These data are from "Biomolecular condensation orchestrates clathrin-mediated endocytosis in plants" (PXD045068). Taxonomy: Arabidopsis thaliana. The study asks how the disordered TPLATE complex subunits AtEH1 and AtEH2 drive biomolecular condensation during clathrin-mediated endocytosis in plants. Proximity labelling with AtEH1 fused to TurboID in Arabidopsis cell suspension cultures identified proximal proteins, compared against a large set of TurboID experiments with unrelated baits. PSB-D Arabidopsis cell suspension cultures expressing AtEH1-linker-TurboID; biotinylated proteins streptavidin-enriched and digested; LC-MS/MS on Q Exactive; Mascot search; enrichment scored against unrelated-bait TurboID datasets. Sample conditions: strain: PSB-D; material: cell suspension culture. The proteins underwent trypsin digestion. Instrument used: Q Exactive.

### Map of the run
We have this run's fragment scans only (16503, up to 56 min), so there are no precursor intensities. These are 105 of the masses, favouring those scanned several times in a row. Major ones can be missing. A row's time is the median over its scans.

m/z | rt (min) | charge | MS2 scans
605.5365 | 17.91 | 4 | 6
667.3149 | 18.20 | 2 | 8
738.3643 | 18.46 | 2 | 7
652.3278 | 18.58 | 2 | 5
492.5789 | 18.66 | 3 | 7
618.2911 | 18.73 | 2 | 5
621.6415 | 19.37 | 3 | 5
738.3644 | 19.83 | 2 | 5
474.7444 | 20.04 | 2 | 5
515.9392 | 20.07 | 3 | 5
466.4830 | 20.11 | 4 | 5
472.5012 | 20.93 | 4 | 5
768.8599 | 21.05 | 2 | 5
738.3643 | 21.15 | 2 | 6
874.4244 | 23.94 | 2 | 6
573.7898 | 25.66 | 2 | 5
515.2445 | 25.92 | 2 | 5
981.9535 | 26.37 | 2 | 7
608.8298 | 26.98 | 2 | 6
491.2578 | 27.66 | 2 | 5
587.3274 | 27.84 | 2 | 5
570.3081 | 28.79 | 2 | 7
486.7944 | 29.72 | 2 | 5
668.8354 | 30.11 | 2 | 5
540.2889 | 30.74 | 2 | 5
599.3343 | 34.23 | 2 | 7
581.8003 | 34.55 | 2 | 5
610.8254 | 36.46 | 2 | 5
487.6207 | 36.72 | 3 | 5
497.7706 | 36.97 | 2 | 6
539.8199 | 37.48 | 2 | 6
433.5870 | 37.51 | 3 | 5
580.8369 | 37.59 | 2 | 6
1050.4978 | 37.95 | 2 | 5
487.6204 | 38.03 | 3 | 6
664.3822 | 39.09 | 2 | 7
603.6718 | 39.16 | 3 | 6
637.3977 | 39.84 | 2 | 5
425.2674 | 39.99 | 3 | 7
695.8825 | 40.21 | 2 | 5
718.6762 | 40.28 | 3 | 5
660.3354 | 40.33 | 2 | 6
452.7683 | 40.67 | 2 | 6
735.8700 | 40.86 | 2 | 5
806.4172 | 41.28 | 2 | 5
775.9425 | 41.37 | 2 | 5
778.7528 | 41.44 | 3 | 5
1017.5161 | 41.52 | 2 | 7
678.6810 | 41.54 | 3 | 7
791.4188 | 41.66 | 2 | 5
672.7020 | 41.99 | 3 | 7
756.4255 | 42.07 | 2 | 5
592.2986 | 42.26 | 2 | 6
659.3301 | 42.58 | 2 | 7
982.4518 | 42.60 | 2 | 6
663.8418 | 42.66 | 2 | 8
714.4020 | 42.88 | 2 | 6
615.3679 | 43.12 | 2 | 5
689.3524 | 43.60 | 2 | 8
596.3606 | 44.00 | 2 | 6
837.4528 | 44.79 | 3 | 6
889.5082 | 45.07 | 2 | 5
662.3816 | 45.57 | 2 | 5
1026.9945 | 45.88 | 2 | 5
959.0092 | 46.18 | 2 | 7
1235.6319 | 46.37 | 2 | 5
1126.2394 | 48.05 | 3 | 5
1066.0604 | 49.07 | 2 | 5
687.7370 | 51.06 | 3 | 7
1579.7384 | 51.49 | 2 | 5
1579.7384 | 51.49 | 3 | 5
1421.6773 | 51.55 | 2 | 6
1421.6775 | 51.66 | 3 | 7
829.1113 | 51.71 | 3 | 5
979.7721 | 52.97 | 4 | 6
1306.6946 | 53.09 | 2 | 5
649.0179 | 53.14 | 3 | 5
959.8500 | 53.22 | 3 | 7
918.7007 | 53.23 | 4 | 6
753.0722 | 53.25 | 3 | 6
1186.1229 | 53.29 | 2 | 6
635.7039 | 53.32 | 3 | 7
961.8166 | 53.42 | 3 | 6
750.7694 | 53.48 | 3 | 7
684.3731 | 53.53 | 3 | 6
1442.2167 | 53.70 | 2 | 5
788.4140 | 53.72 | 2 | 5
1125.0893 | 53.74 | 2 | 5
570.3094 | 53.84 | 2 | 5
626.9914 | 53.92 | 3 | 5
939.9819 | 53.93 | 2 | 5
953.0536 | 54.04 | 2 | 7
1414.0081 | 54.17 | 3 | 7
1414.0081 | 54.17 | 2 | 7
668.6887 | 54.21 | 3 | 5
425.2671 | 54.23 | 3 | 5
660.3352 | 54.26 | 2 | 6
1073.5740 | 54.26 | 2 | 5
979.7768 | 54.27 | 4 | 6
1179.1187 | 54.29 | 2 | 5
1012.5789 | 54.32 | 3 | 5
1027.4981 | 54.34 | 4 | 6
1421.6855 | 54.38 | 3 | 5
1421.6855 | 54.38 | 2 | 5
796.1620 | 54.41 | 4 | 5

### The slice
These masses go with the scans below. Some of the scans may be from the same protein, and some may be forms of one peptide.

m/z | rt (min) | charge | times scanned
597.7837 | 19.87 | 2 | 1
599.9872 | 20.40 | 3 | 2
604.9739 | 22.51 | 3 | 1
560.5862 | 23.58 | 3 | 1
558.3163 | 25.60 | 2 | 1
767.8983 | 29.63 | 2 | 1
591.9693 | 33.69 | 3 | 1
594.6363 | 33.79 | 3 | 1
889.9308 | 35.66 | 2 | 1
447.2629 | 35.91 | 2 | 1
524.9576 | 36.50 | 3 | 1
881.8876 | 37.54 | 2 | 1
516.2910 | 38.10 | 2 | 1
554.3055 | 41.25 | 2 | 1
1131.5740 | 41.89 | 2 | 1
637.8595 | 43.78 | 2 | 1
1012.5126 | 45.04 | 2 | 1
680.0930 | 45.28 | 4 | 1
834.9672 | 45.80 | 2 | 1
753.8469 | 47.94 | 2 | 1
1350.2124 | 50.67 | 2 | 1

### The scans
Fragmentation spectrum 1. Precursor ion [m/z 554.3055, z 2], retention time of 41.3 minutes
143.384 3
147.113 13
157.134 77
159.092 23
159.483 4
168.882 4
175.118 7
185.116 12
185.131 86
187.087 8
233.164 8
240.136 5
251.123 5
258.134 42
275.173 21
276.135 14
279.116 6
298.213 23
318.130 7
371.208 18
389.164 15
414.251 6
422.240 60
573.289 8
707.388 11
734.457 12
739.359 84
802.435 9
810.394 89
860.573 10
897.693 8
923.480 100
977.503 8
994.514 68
Peaks accounted for: y1+ = 147.113, y2+ = 275.173, y3+ = 422.240, y5+ = 739.359, y6+ = 810.394, y7+ = 923.480, y8+ = 994.514, b2+ = 185.131, b3+ = 298.213, a2+ = 157.134, int MF-CO = 251.123, int FQ = 276.135, int MF = 279.116, int WM = 318.130, int LAW = 371.208, int AWM = 389.164, immonium W = 159.092
ID: IALAWMFQK
Conf.: 99%
From: Helicase-like transcription factor CHR28 (CHR28, Q94BR5) (or a close relative)

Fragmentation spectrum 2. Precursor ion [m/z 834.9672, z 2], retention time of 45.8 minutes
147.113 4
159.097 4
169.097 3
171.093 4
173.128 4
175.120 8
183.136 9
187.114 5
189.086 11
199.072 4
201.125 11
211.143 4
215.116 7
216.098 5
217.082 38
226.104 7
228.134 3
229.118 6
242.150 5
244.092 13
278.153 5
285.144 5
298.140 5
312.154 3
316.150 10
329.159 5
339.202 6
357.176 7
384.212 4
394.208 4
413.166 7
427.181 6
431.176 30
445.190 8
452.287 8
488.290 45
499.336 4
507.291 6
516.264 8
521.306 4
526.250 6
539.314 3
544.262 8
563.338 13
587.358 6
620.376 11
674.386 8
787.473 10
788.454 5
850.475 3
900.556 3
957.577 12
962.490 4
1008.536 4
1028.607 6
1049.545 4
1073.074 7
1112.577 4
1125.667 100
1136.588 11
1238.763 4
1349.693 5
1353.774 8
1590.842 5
Peaks accounted for: y1+ = 147.113, y2+ = 278.153, y4+ = 488.290, y5+ = 587.358, y6+ = 674.386, y7+ = 787.473, y8+ = 900.556, y9+ = 957.577, y10+ = 1028.607, y11+ = 1125.667, y11++ = 563.338, y12+ = 1238.763, y13+ = 1353.774, b2+ = 217.082, b3+ = 316.150, b4+ = 431.176, b5+ = 544.262, b2-H2O+ = 199.072, b3-H2O+ = 298.140, b4-H2O+ = 413.166, b5-H2O+ = 526.250, a2+ = 189.086, a5+ = 516.264, int PA = 169.097, int LS-CO = 173.128, int LS = 201.125, int LP = 211.143, int EV = 229.118, int AGL = 242.150, int LPAG = 339.202, int PAGLL = 452.287, int PAGLLS = 539.314
ID: SEVDLPAGLLSVPLMK
Conf.: 99%
From: Helicase-like transcription factor CHR28 (CHR28, Q94BR5)

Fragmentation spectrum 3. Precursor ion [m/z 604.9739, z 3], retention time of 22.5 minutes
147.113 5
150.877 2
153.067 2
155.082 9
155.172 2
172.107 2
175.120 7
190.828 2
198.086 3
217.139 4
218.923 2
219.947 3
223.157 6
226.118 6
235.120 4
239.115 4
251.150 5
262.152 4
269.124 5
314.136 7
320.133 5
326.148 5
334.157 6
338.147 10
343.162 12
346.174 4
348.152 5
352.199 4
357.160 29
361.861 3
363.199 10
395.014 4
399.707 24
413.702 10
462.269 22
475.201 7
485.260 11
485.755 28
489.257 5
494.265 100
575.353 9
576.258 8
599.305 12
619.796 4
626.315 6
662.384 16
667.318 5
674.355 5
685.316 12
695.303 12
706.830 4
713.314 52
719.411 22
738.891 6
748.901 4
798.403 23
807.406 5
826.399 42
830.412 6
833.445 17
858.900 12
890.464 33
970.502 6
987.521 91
Peaks accounted for: y1+ = 175.120, y2+ = 262.152, y3+ = 363.199, y4+ = 462.269, y5+ = 575.353, y6+ = 662.384, y7+ = 719.411, y8+ = 833.445, y9+ = 890.464, y10+ = 987.521, y10++ = 494.265, b3+ = 338.147, b4+ = 475.201, b5+ = 576.258, b6+ = 713.314, b6++ = 357.160, b7+ = 826.399, b7++ = 413.702, b12++ = 619.796, y3-NH3+ = 346.174, y10-NH3+ = 970.502, y10-H2O++ = 485.260, y10-NH3++ = 485.755, y15-NH3++ = 798.403, b3-H2O+ = 320.133, b6-H2O+ = 695.303, b6-H2O++ = 348.152, b13-H2O++ = 667.318, a6+ = 685.316, precursor-NH3+++ = 599.305, int PG = 155.082, int HI-CO = 223.157, int HT = 239.115, int HI = 251.150, int PGN = 269.124, int PGNG = 326.148, int THI = 352.199, int HTHI = 489.257
ID: AEHHTHIPGNGSIVTSR
Conf.: 99%
From: Helicase-like transcription factor CHR28 (CHR28, Q94BR5)

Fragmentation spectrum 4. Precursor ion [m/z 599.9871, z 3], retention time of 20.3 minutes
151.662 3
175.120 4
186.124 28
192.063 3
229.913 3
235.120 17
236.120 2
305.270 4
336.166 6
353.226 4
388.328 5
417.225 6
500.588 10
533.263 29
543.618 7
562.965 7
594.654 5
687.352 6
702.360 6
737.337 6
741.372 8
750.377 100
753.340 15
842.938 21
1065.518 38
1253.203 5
Peaks accounted for: none
ID: unknown

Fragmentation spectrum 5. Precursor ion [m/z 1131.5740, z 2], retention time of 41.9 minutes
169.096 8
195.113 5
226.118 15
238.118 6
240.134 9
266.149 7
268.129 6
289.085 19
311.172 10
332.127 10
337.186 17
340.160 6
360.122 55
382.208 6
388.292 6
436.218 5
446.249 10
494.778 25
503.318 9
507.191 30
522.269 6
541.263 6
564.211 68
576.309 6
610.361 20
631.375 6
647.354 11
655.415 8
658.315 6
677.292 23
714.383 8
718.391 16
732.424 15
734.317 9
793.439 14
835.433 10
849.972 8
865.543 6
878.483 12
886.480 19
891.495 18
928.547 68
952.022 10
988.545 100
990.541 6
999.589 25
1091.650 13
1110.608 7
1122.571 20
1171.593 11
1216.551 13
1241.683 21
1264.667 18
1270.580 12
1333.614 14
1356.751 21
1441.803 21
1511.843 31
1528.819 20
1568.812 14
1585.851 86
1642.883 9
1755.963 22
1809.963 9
Peaks accounted for: y3+ = 388.292, y4+ = 503.318, y5+ = 631.375, y6+ = 732.424, y8+ = 928.547, y9+ = 999.589, y11+ = 1241.683, y13+ = 1441.803, y14+ = 1528.819, y15+ = 1585.851, y15++ = 793.439, y16++ = 849.972, y17+ = 1755.963, y17++ = 878.483, y18++ = 952.022, b2+ = 289.085, b3+ = 360.122, b4+ = 507.191, b5+ = 564.211, b6+ = 677.292, b7+ = 734.317, y10-NH3+ = 1110.608, y15-NH3+ = 1568.812, a3+ = 332.127, precursor-H2O++ = 1122.571, int AP = 169.096, int PVTQD = 541.263
ID: (+42.01)-MDAFGIGSSLNQAPVTQDLKK
Conf.: 99%
From: Protein PAT1 homolog (PAT1, Q0WPK4)

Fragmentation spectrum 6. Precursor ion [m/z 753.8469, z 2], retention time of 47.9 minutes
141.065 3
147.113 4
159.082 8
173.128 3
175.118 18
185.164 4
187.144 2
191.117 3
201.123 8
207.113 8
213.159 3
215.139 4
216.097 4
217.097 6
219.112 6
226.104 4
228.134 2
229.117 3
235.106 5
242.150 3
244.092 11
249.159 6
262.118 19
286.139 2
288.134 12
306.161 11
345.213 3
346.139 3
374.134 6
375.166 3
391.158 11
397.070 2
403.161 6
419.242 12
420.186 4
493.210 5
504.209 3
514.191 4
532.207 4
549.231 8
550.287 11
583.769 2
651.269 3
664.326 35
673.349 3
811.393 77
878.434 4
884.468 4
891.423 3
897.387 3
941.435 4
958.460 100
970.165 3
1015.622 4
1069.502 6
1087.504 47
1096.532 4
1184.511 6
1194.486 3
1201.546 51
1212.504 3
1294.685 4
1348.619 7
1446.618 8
Peaks accounted for: y1+ = 175.118, y2+ = 306.161, y3+ = 419.242, y4+ = 550.287, y5+ = 664.326, y6+ = 811.393, y7+ = 958.460, y8+ = 1087.504, y10+ = 1348.619, b4+ = 420.186, b5+ = 549.231, b10+ = 1201.546, y7-NH3+ = 941.435, y8-H2O+ = 1069.502, b2-H2O+ = 141.065, b3-H2O+ = 288.134, b4-NH3+ = 403.161, b5-NH3+ = 532.207, b10-NH3+ = 1184.511, int SF-CO = 207.113, int NE-CO = 216.097, int SF-H2O = 217.097, int SF = 235.106, int NE = 244.092, int FN = 262.118, int FNE = 391.158
ID: ASFNEFFNMLMR
Conf.: 99%
From: Protein PAT1 homolog (PAT1, Q0WPK4)

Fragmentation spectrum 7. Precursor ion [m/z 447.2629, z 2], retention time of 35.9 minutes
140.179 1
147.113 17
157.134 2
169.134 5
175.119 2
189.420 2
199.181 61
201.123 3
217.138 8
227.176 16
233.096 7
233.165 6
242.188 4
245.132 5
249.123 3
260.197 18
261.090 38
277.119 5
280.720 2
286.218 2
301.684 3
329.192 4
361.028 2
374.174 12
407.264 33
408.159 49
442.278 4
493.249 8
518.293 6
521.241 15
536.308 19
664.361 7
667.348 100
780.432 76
Peaks accounted for: y1+ = 147.113, y2+ = 260.197, y3+ = 407.264, y4+ = 536.308, y5+ = 667.348, y6+ = 780.432, b2+ = 227.176, y2-H2O+ = 242.188, y4-H2O+ = 518.293, a2+ = 199.181, int LM-CO = 217.138, int ME-CO = 233.096, int LM = 245.132, int EF-CO = 249.123, int ME = 261.090, int EF = 277.119, int LME = 374.174, int MEF = 408.159, int LMEF = 521.241
ID: ILMEFLK
Conf.: 98%
From: Protein PAT1 homolog (PAT1, Q0WPK4) (or a close relative)

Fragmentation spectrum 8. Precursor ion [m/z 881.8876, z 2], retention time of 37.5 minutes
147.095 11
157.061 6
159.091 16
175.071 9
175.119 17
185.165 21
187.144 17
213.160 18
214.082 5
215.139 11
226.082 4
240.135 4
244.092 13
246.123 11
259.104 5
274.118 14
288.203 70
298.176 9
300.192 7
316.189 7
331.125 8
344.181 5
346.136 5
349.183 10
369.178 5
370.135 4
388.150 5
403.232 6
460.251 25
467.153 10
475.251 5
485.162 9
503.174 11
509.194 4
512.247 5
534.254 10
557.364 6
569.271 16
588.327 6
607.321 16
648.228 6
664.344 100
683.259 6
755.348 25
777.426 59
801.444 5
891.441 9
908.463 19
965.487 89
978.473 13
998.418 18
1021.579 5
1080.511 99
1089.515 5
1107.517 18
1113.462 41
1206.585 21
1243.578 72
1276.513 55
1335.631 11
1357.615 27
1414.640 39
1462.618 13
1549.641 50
Peaks accounted for: y1+ = 175.119, y2+ = 288.203, y3+ = 403.232, y4+ = 460.251, y5+ = 607.321, y6+ = 664.344, y7+ = 777.426, y8+ = 908.463, y9+ = 965.487, y10+ = 1080.511, y11+ = 1243.578, y12+ = 1357.615, y13+ = 1414.640, b2+ = 175.071, b7+ = 683.259, y8-NH3+ = 891.441, b2-H2O+ = 157.061, b3-H2O+ = 244.092, b4-H2O+ = 331.125, b5-H2O+ = 388.150, b6-NH3+ = 503.174, int SGN = 259.104, int SSGN = 346.136
ID: SSSSGNYDGMLGFGDLR
Conf.: 99%
From: Protein PAT1 homolog (PAT1, Q0WPK4)
Probable co-eluting peptide: LVSWYDNEWGYSSR (2+), giving b2+ = 213.160, b3+ = 300.192, y3+ = 349.183, y4+ = 512.247, y5+ = 569.271, y6+ = 755.348, y9+ = 1113.462, y12+ = 1549.641

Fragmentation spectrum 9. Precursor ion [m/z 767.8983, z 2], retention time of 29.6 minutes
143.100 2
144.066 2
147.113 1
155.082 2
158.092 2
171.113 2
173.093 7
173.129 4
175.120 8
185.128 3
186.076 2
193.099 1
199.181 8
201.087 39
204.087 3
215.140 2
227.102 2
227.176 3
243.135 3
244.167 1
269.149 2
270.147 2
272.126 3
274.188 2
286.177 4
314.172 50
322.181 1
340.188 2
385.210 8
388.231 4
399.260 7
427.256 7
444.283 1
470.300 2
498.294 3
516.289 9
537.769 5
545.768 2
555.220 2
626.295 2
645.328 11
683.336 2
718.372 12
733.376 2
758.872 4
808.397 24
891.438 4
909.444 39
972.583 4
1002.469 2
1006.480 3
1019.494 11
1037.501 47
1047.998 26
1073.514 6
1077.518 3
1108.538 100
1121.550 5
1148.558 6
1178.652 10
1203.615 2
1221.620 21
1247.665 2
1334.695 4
Peaks accounted for: y1+ = 175.120, y2+ = 274.188, y3+ = 388.231, y4+ = 516.289, y5+ = 645.328, y6+ = 808.397, y7+ = 909.444, y8+ = 1037.501, y9+ = 1108.538, y10+ = 1221.620, b2+ = 201.087, b3+ = 314.172, b4+ = 427.256, b5+ = 498.294, y1-NH3+ = 158.092, y7-H2O+ = 891.438, y9-H2O++ = 545.768, y10-H2O+ = 1203.615, b9-NH3+ = 1002.469, a2+ = 173.093, a3+ = 286.177, a4+ = 399.260, a5+ = 470.300, int IA = 185.128, int LI-CO = 199.181, int EL-CO = 215.140, int LI = 227.176, int EL = 243.135
ID: AELIAQTYEQNVR
Conf.: 99%
From: En/Spm-like transposon protein (At2g06720, Q9SL59)

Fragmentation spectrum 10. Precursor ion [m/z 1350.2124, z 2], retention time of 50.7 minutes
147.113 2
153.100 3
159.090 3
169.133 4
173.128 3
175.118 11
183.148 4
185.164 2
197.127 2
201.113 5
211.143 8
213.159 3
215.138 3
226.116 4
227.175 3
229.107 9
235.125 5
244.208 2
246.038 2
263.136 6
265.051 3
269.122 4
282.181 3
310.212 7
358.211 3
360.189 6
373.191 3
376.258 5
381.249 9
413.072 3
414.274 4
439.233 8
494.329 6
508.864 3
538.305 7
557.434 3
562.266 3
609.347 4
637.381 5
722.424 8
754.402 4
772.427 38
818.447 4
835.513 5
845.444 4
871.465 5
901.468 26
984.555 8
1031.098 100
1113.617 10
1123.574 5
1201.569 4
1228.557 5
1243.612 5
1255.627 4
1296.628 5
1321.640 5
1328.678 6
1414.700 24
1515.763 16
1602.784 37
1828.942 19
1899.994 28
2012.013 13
Peaks accounted for: y1+ = 175.118, y8+ = 772.427, y9+ = 901.468, y11+ = 1113.617, y14+ = 1414.700, y15+ = 1515.763, y16+ = 1602.784, y18+ = 1828.942, y19+ = 1899.994, b2+ = 263.136, b3+ = 360.189, b8+ = 871.465, b9+ = 984.555, y8-H2O+ = 754.402, int PI-CO = 183.148, int IV-CO = 185.164, int TL-H2O = 197.127, int PI = 211.143, int IV = 213.159, int TL = 215.138, int IL = 227.175, int PIV = 310.212, int PIVA = 381.249, int PMPI = 439.233, int PIVAI = 494.329, int PMPIV = 538.305
ID: VYPMPIVAILSTGDELVEPTAGTLGR
Conf.: 90%
From: Molybdopterin biosynthesis protein CNX1 (CNX1, Q39054)

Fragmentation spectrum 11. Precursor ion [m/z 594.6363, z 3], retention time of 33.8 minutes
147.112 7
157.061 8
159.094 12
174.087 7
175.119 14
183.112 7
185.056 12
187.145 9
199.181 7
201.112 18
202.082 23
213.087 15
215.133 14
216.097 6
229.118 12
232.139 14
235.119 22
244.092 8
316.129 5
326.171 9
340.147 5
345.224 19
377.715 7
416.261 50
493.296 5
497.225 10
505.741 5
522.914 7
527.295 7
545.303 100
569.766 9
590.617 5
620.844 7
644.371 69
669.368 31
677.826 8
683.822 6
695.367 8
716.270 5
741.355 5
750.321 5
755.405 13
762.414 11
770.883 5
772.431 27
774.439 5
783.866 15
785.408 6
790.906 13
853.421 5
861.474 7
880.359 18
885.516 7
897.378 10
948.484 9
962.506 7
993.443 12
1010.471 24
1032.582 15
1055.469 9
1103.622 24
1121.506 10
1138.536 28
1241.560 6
Peaks accounted for: y1+ = 175.119, y2+ = 232.139, y3+ = 345.224, y4+ = 416.261, y5+ = 545.303, y6+ = 644.371, y7+ = 772.431, y8+ = 885.516, y9+ = 1032.582, y10+ = 1103.622, y11++ = 620.844, y12++ = 669.368, y14++ = 790.906, b2+ = 202.082, b3+ = 316.129, b6++ = 340.147, b7+ = 750.321, b8+ = 897.378, b9+ = 1010.471, b9++ = 505.741, b10+ = 1138.536, b10++ = 569.766, b12++ = 683.822, y5-H2O+ = 527.295, y7-NH3+ = 755.405, y7-H2O++ = 377.715, b2-NH3+ = 185.056, b8-NH3+ = 880.359, b9-NH3+ = 993.443, b9-NH3++ = 497.225, b10-NH3+ = 1121.506, a2+ = 174.087, int NE-CO = 216.097, int VE = 229.118, int PH = 235.119, int NE = 244.092
ID: SNNEPHAFLQVEALGR
Conf.: 99%
From: Protein PAT1 homolog (PAT1, Q0WPK4)

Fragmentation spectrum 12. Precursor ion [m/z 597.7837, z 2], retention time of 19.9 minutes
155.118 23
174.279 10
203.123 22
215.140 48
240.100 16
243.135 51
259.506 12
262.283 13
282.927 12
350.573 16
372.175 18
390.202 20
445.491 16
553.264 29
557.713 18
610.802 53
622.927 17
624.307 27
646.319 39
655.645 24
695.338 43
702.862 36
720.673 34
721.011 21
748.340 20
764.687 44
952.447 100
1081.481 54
Peaks accounted for: y3+ = 390.202, y4+ = 553.264, y5+ = 624.307, y6+ = 695.338, y8+ = 952.447, y9+ = 1081.481, b2+ = 243.135, b3+ = 372.175, a2+ = 215.140
ID: IEEQAAYNEK
Conf.: 99%
From: En/Spm-like transposon protein (At2g06720, Q9SL59)

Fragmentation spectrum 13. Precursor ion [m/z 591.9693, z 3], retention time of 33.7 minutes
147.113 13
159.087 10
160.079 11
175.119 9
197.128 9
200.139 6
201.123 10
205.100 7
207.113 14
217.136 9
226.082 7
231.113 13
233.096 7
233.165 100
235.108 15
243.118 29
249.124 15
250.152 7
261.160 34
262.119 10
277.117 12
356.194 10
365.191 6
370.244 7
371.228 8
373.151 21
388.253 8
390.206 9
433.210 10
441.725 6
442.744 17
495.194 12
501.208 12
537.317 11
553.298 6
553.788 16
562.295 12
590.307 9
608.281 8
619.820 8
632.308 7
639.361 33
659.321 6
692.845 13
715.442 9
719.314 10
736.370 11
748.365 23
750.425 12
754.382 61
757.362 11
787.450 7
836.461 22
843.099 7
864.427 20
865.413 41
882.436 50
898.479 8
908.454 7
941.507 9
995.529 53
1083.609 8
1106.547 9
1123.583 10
Peaks accounted for: y1+ = 147.113, y3+ = 388.253, y6+ = 639.361, y7+ = 754.382, y8+ = 882.436, y8++ = 441.725, y9+ = 995.529, y10+ = 1123.583, y10++ = 562.295, y12++ = 692.845, y13++ = 757.362, b2+ = 261.160, b3+ = 390.206, y3-H2O+ = 370.244, y3-NH3+ = 371.228, y7-H2O+ = 736.370, y8-H2O+ = 864.427, y8-NH3+ = 865.413, y8-NH3++ = 433.210, y10-NH3+ = 1106.547, y10-H2O++ = 553.298, y10-NH3++ = 553.788, y13-H2O++ = 748.365, a2+ = 233.165, int EF-CO = 249.124, int FN = 262.119, int EF = 277.117, int NQL = 356.194
ID: FLEFNQLQDGGHQLK
Conf.: 99%
From: Protein PAT1 homolog (PAT1, Q0WPK4)

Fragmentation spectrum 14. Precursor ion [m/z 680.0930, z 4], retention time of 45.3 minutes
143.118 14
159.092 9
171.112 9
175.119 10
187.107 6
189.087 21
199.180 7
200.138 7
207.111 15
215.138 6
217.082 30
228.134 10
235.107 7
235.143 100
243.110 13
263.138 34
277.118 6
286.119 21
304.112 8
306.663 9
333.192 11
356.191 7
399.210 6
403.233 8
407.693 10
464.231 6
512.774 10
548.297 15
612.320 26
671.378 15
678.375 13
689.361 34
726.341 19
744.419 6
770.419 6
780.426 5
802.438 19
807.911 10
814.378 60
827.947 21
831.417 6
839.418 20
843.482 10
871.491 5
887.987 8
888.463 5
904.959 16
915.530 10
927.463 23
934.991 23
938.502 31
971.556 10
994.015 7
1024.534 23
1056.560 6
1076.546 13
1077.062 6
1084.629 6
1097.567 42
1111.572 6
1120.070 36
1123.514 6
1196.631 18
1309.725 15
Peaks accounted for: y1+ = 175.119, y3+ = 399.210, y6+ = 612.320, y6++ = 306.663, y8+ = 814.378, y8++ = 407.693, y9+ = 927.463, y9++ = 464.231, y11+ = 1097.567, y12+ = 1196.631, y13+ = 1309.725, y15++ = 780.426, y17++ = 887.987, y18++ = 938.502, y20++ = 1076.546, y21++ = 1120.070, b2+ = 263.138, b15++ = 839.418, y19-H2O++ = 994.015, y21-NH3++ = 1111.572, a2+ = 235.143, int GL-CO = 143.118, int GL = 171.112, int VS = 187.107, int SE-CO = 189.087, int SF-CO = 207.111, int TL = 215.138, int SE = 217.082, int SF = 235.107, int FE = 277.118, int SES = 304.112
ID: YVSESFETNTLHLVGLLSDGGVHSR
Conf.: 99%
From: 2,3-bisphosphoglycerate-independent phosphoglycerate mutase 1 (PGM1, O04499)

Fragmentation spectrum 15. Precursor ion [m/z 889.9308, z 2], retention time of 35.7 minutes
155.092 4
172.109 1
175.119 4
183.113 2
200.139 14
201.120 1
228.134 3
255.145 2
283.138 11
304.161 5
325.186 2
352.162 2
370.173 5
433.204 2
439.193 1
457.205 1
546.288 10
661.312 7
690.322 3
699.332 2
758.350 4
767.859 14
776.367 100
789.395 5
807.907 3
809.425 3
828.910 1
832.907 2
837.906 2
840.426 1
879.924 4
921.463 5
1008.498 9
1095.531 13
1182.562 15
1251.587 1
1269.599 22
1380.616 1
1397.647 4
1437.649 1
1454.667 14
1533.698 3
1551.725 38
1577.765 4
Peaks accounted for: y1+ = 175.119, y2+ = 304.161, y3+ = 433.204, y4+ = 546.288, y5+ = 661.312, y7+ = 921.463, y8+ = 1008.498, y9+ = 1095.531, y10+ = 1182.562, y11+ = 1269.599, y12+ = 1397.647, y12++ = 699.332, y13+ = 1454.667, y14+ = 1551.725, y14++ = 776.367, y15++ = 832.907, b2+ = 228.134, b3+ = 325.186, y11-H2O+ = 1251.587, y12-NH3+ = 1380.616, y12-H2O++ = 690.322, y13-NH3+ = 1437.649, y14-NH3++ = 767.859, a2+ = 200.139, int PGQ = 283.138, int PGQS = 370.173, int PGQSS = 457.205
ID: NLPGQSSSSFLDLEER
Conf.: 99%
From: En/Spm-like transposon protein (At2g06720, Q9SL59)

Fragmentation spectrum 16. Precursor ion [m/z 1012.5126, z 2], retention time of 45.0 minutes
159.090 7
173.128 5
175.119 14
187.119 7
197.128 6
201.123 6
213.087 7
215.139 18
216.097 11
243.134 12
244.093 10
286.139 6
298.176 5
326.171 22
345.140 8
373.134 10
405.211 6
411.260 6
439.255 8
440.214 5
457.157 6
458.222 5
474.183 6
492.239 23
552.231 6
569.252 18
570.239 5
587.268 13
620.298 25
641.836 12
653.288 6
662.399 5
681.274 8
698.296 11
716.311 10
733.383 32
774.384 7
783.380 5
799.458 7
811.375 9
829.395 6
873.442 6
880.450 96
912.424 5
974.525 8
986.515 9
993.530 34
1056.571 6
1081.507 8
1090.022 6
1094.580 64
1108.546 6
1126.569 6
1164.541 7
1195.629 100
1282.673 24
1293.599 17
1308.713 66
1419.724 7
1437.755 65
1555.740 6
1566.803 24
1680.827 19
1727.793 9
Peaks accounted for: y1+ = 175.119, y3+ = 405.211, y4+ = 492.239, y5+ = 620.298, y6+ = 733.383, y7+ = 880.450, y8+ = 993.530, y9+ = 1094.580, y10+ = 1195.629, y11+ = 1308.713, y12+ = 1437.755, y13+ = 1566.803, y14+ = 1680.827, b2+ = 243.134, b4+ = 458.222, b5+ = 587.268, b6+ = 716.311, b7+ = 829.395, b3-H2O+ = 326.171, b4-H2O+ = 440.214, b5-H2O+ = 569.252, b5-NH3+ = 570.239, b6-H2O+ = 698.296, b7-H2O+ = 811.375, b8-H2O+ = 912.424, b10-H2O+ = 1126.569, a2+ = 215.139, int TN = 216.097, int NE = 244.093, int TNE = 345.140, int NEE = 373.134, int TNEE = 474.183
ID: ELTNEELTTIFLQSTER
Conf.: 99%
From: En/Spm-like transposon protein (At2g06720, Q9SL59)
Probable co-eluting peptide: IPDILGVSDTPTVSENDPEAWHVQIFR (3+), giving b4+ = 439.255, y5+ = 662.399, y6+ = 799.458, y8+ = 1056.571, y10+ = 1282.673

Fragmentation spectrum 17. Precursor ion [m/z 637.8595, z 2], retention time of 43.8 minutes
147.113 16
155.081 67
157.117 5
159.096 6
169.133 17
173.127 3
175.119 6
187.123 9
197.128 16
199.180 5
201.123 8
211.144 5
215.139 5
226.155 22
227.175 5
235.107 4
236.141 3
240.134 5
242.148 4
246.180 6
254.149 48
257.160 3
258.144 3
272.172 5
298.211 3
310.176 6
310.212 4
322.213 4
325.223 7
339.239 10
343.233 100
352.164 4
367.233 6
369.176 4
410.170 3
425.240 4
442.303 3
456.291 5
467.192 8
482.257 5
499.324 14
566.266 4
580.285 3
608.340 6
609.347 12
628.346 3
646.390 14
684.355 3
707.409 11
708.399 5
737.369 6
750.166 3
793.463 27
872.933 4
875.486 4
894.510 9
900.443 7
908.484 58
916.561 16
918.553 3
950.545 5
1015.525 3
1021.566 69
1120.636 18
Peaks accounted for: y1+ = 147.113, y2+ = 246.180, y3+ = 343.233, y4+ = 442.303, y5+ = 499.324, y6+ = 646.390, y7+ = 793.463, y8+ = 908.484, y9+ = 1021.566, y10+ = 1120.636, y11++ = 609.347, b2+ = 155.081, b3+ = 254.149, b4+ = 367.233, b5+ = 482.257, y3-H2O+ = 325.223, b3-H2O+ = 236.141, a3+ = 226.155, a4+ = 339.239, int PV-CO = 169.133, int PV = 197.128, int PVL = 310.212, int FFG = 352.164, int DFF = 410.170, int PVLD = 425.240, int DFFG = 467.192
ID: GPVLDFFGVPVK
Conf.: 99%
From: Protein CHROMATIN REMODELING 5 (CHR5, F4IV99)

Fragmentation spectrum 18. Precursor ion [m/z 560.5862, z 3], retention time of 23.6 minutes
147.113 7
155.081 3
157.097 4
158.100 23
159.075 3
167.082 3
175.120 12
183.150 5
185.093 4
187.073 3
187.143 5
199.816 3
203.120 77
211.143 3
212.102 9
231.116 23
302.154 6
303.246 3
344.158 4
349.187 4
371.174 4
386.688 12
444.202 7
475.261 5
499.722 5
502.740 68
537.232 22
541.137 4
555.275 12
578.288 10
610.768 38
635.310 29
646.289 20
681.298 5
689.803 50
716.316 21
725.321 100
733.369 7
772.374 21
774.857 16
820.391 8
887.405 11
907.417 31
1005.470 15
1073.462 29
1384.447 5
Peaks accounted for: y1+ = 175.120, y6+ = 578.288, y7+ = 635.310, y8+ = 772.374, y8++ = 386.688, y9+ = 887.405, y9++ = 444.202, y11+ = 1073.462, y11++ = 537.232, y12++ = 610.768, y13++ = 646.289, y14++ = 689.803, y15++ = 725.321, y16++ = 774.857, b2+ = 231.116, b3+ = 302.154, y10-H2O++ = 499.722, y15-H2O++ = 716.316, b4-H2O+ = 371.174, a2+ = 203.120, int AS = 159.075, int GE = 187.073
ID: MVASAFGEDHGGSSATR
Conf.: 99%
From: Helicase-like transcription factor CHR28 (CHR28, Q94BR5)

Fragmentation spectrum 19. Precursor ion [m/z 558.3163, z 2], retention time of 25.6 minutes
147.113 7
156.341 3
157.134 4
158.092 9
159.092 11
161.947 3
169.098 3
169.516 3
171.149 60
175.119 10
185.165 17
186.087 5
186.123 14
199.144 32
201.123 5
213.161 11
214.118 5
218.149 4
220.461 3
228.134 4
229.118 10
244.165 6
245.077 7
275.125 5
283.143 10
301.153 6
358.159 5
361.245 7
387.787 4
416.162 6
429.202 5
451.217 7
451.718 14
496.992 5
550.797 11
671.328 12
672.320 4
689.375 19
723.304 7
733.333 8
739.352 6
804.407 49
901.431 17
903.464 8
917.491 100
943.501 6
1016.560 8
Peaks accounted for: y1+ = 147.113, y3+ = 361.245, y6+ = 689.375, y7+ = 804.407, y8+ = 917.491, y9+ = 1016.560, b2+ = 199.144, a2+ = 171.149, int VL-CO = 185.165, int LD-CO = 201.123, int VL = 213.161, int LD = 229.118, int DE = 245.077, int LDE = 358.159
ID: VVLDEAQTIK
Conf.: 99%
From: Helicase-like transcription factor CHR28 (CHR28, Q94BR5)

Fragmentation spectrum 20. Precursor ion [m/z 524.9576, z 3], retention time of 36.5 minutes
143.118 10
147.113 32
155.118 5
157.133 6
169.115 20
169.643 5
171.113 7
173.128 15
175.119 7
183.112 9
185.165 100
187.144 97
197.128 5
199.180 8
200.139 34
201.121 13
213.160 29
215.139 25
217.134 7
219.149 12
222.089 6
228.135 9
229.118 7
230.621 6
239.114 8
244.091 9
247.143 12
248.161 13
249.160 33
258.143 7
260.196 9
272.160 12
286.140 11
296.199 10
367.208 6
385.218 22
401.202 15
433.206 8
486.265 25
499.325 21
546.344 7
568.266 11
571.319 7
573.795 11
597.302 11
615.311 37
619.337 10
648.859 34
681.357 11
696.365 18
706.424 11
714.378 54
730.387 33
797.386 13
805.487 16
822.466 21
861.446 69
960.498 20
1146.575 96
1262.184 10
Peaks accounted for: y1+ = 147.113, y2+ = 248.161, y3+ = 385.218, y4+ = 486.265, y5+ = 615.311, y6+ = 714.378, y7+ = 861.446, y8+ = 960.498, y10+ = 1146.575, y10++ = 573.795, y13++ = 730.387, b2+ = 213.160, y3-H2O+ = 367.208, y5-H2O+ = 597.302, y6-H2O+ = 696.365, b3-H2O+ = 296.199, a2+ = 185.165, int IG-CO = 143.118, int IG = 171.113, int TI-CO = 187.144, int TI-H2O = 197.128, int TI = 215.139, int VF-CO = 219.149, int EV = 229.118, int TH = 239.114, int VF = 247.143, int TIG = 272.160, int GEV = 286.140, int TIGE = 401.202, int GEVF = 433.206
ID: IVTIGEVFVETHTK
Conf.: 99%
From: En/Spm-like transposon protein (At2g06720, Q9SL59)

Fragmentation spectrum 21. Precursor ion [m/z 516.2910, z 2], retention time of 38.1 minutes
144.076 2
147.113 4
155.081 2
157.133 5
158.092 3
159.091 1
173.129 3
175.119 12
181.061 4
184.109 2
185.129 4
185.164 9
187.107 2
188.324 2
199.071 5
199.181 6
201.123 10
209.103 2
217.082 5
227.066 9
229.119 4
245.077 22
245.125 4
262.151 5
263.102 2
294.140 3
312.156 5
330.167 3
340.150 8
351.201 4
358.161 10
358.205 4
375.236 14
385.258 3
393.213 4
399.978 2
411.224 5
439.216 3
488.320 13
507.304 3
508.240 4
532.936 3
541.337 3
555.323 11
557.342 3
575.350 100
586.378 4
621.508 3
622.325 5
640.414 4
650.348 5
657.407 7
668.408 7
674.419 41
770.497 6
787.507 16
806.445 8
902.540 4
Peaks accounted for: y1+ = 175.119, y2+ = 262.151, y3+ = 375.236, y4+ = 488.320, y5+ = 575.350, y6+ = 674.419, y7+ = 787.507, y8+ = 902.540, b2+ = 245.077, b3+ = 358.161, y1-NH3+ = 158.092, y2-NH3+ = 245.125, y3-NH3+ = 358.205, y5-H2O+ = 557.342, b2-H2O+ = 227.066, b3-H2O+ = 340.150, b4-H2O+ = 439.216, a2+ = 217.082, a3+ = 330.167, int SL-CO = 173.129, int VS = 187.107, int SL = 201.123, int DL = 229.119
ID: EDLVSLLSR
Conf.: 99%
From: Helicase-like transcription factor CHR28 (CHR28, Q94BR5)
Probable co-eluting peptide: REVVAIASAALDGFK (3+), giving y1+ = 147.113, y3+ = 351.201, b5+ = 555.323, y6+ = 650.348, b6+ = 668.408

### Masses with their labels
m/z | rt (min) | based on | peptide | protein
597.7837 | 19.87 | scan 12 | IEEQAAYNEK | En/Spm-like transposon protein (Q9SL59)
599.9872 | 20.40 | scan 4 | unknown | -
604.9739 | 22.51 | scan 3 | AEHHTHIPGNGSIVTSR | CHR28
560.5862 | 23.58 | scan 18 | MVASAFGEDHGGSSATR | CHR28
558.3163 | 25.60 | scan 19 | VVLDEAQTIK | CHR28
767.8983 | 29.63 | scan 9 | AELIAQTYEQNVR | En/Spm-like transposon protein (Q9SL59)
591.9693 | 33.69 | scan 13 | FLEFNQLQDGGHQLK | PAT1
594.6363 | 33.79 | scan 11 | SNNEPHAFLQVEALGR | PAT1
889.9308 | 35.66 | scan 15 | NLPGQSSSSFLDLEER | En/Spm-like transposon protein (Q9SL59)
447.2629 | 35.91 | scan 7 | ILMEFLK | PAT1 (or a close relative)
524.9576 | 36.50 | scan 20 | IVTIGEVFVETHTK | En/Spm-like transposon protein (Q9SL59)
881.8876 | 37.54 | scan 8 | SSSSGNYDGMLGFGDLR | PAT1
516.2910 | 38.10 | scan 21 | EDLVSLLSR | CHR28
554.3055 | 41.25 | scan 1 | IALAWMFQK | CHR28 (or a close relative)
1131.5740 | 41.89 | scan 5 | (+42.01)-MDAFGIGSSLNQAPVTQDLKK | PAT1
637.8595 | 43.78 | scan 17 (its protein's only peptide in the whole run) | GPVLDFFGVPVK | CHR5 (rests on one peptide)
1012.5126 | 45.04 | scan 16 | ELTNEELTTIFLQSTER | En/Spm-like transposon protein (Q9SL59)
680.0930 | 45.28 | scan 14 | YVSESFETNTLHLVGLLSDGGVHSR | PGM1
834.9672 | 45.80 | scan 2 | SEVDLPAGLLSVPLMK | CHR28
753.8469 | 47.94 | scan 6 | ASFNEFFNMLMR | PAT1
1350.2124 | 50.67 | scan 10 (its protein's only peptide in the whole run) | VYPMPIVAILSTGDELVEPTAGTLGR | CNX1 (rests on one peptide)

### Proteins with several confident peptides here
- Scans 1, 2, 3, 18, 19 and 21: 6 peptides of Helicase-like transcription factor CHR28 (CHR28, Q94BR5). These scans cover residues 77-93, 213-228, 232-240, 474-483, 664-672 and 953-969 of its 981 residues. 1 of the peptides could also come from a close relative.
- Scans 5, 6, 7, 8, 11 and 13: 6 peptides of Protein PAT1 homolog (PAT1, Q0WPK4). These scans cover residues 1-21, 340-356, 451-466, 529-543, 708-719 and 773-779 of its 793 residues. 1 of the peptides could also come from a close relative.
- Scans 9, 12, 15, 16 and 20: 5 peptides of En/Spm-like transposon protein (At2g06720, Q9SL59). These scans cover residues 140-153, 163-175, 197-213, 235-250 and 258-267 of its 330 residues.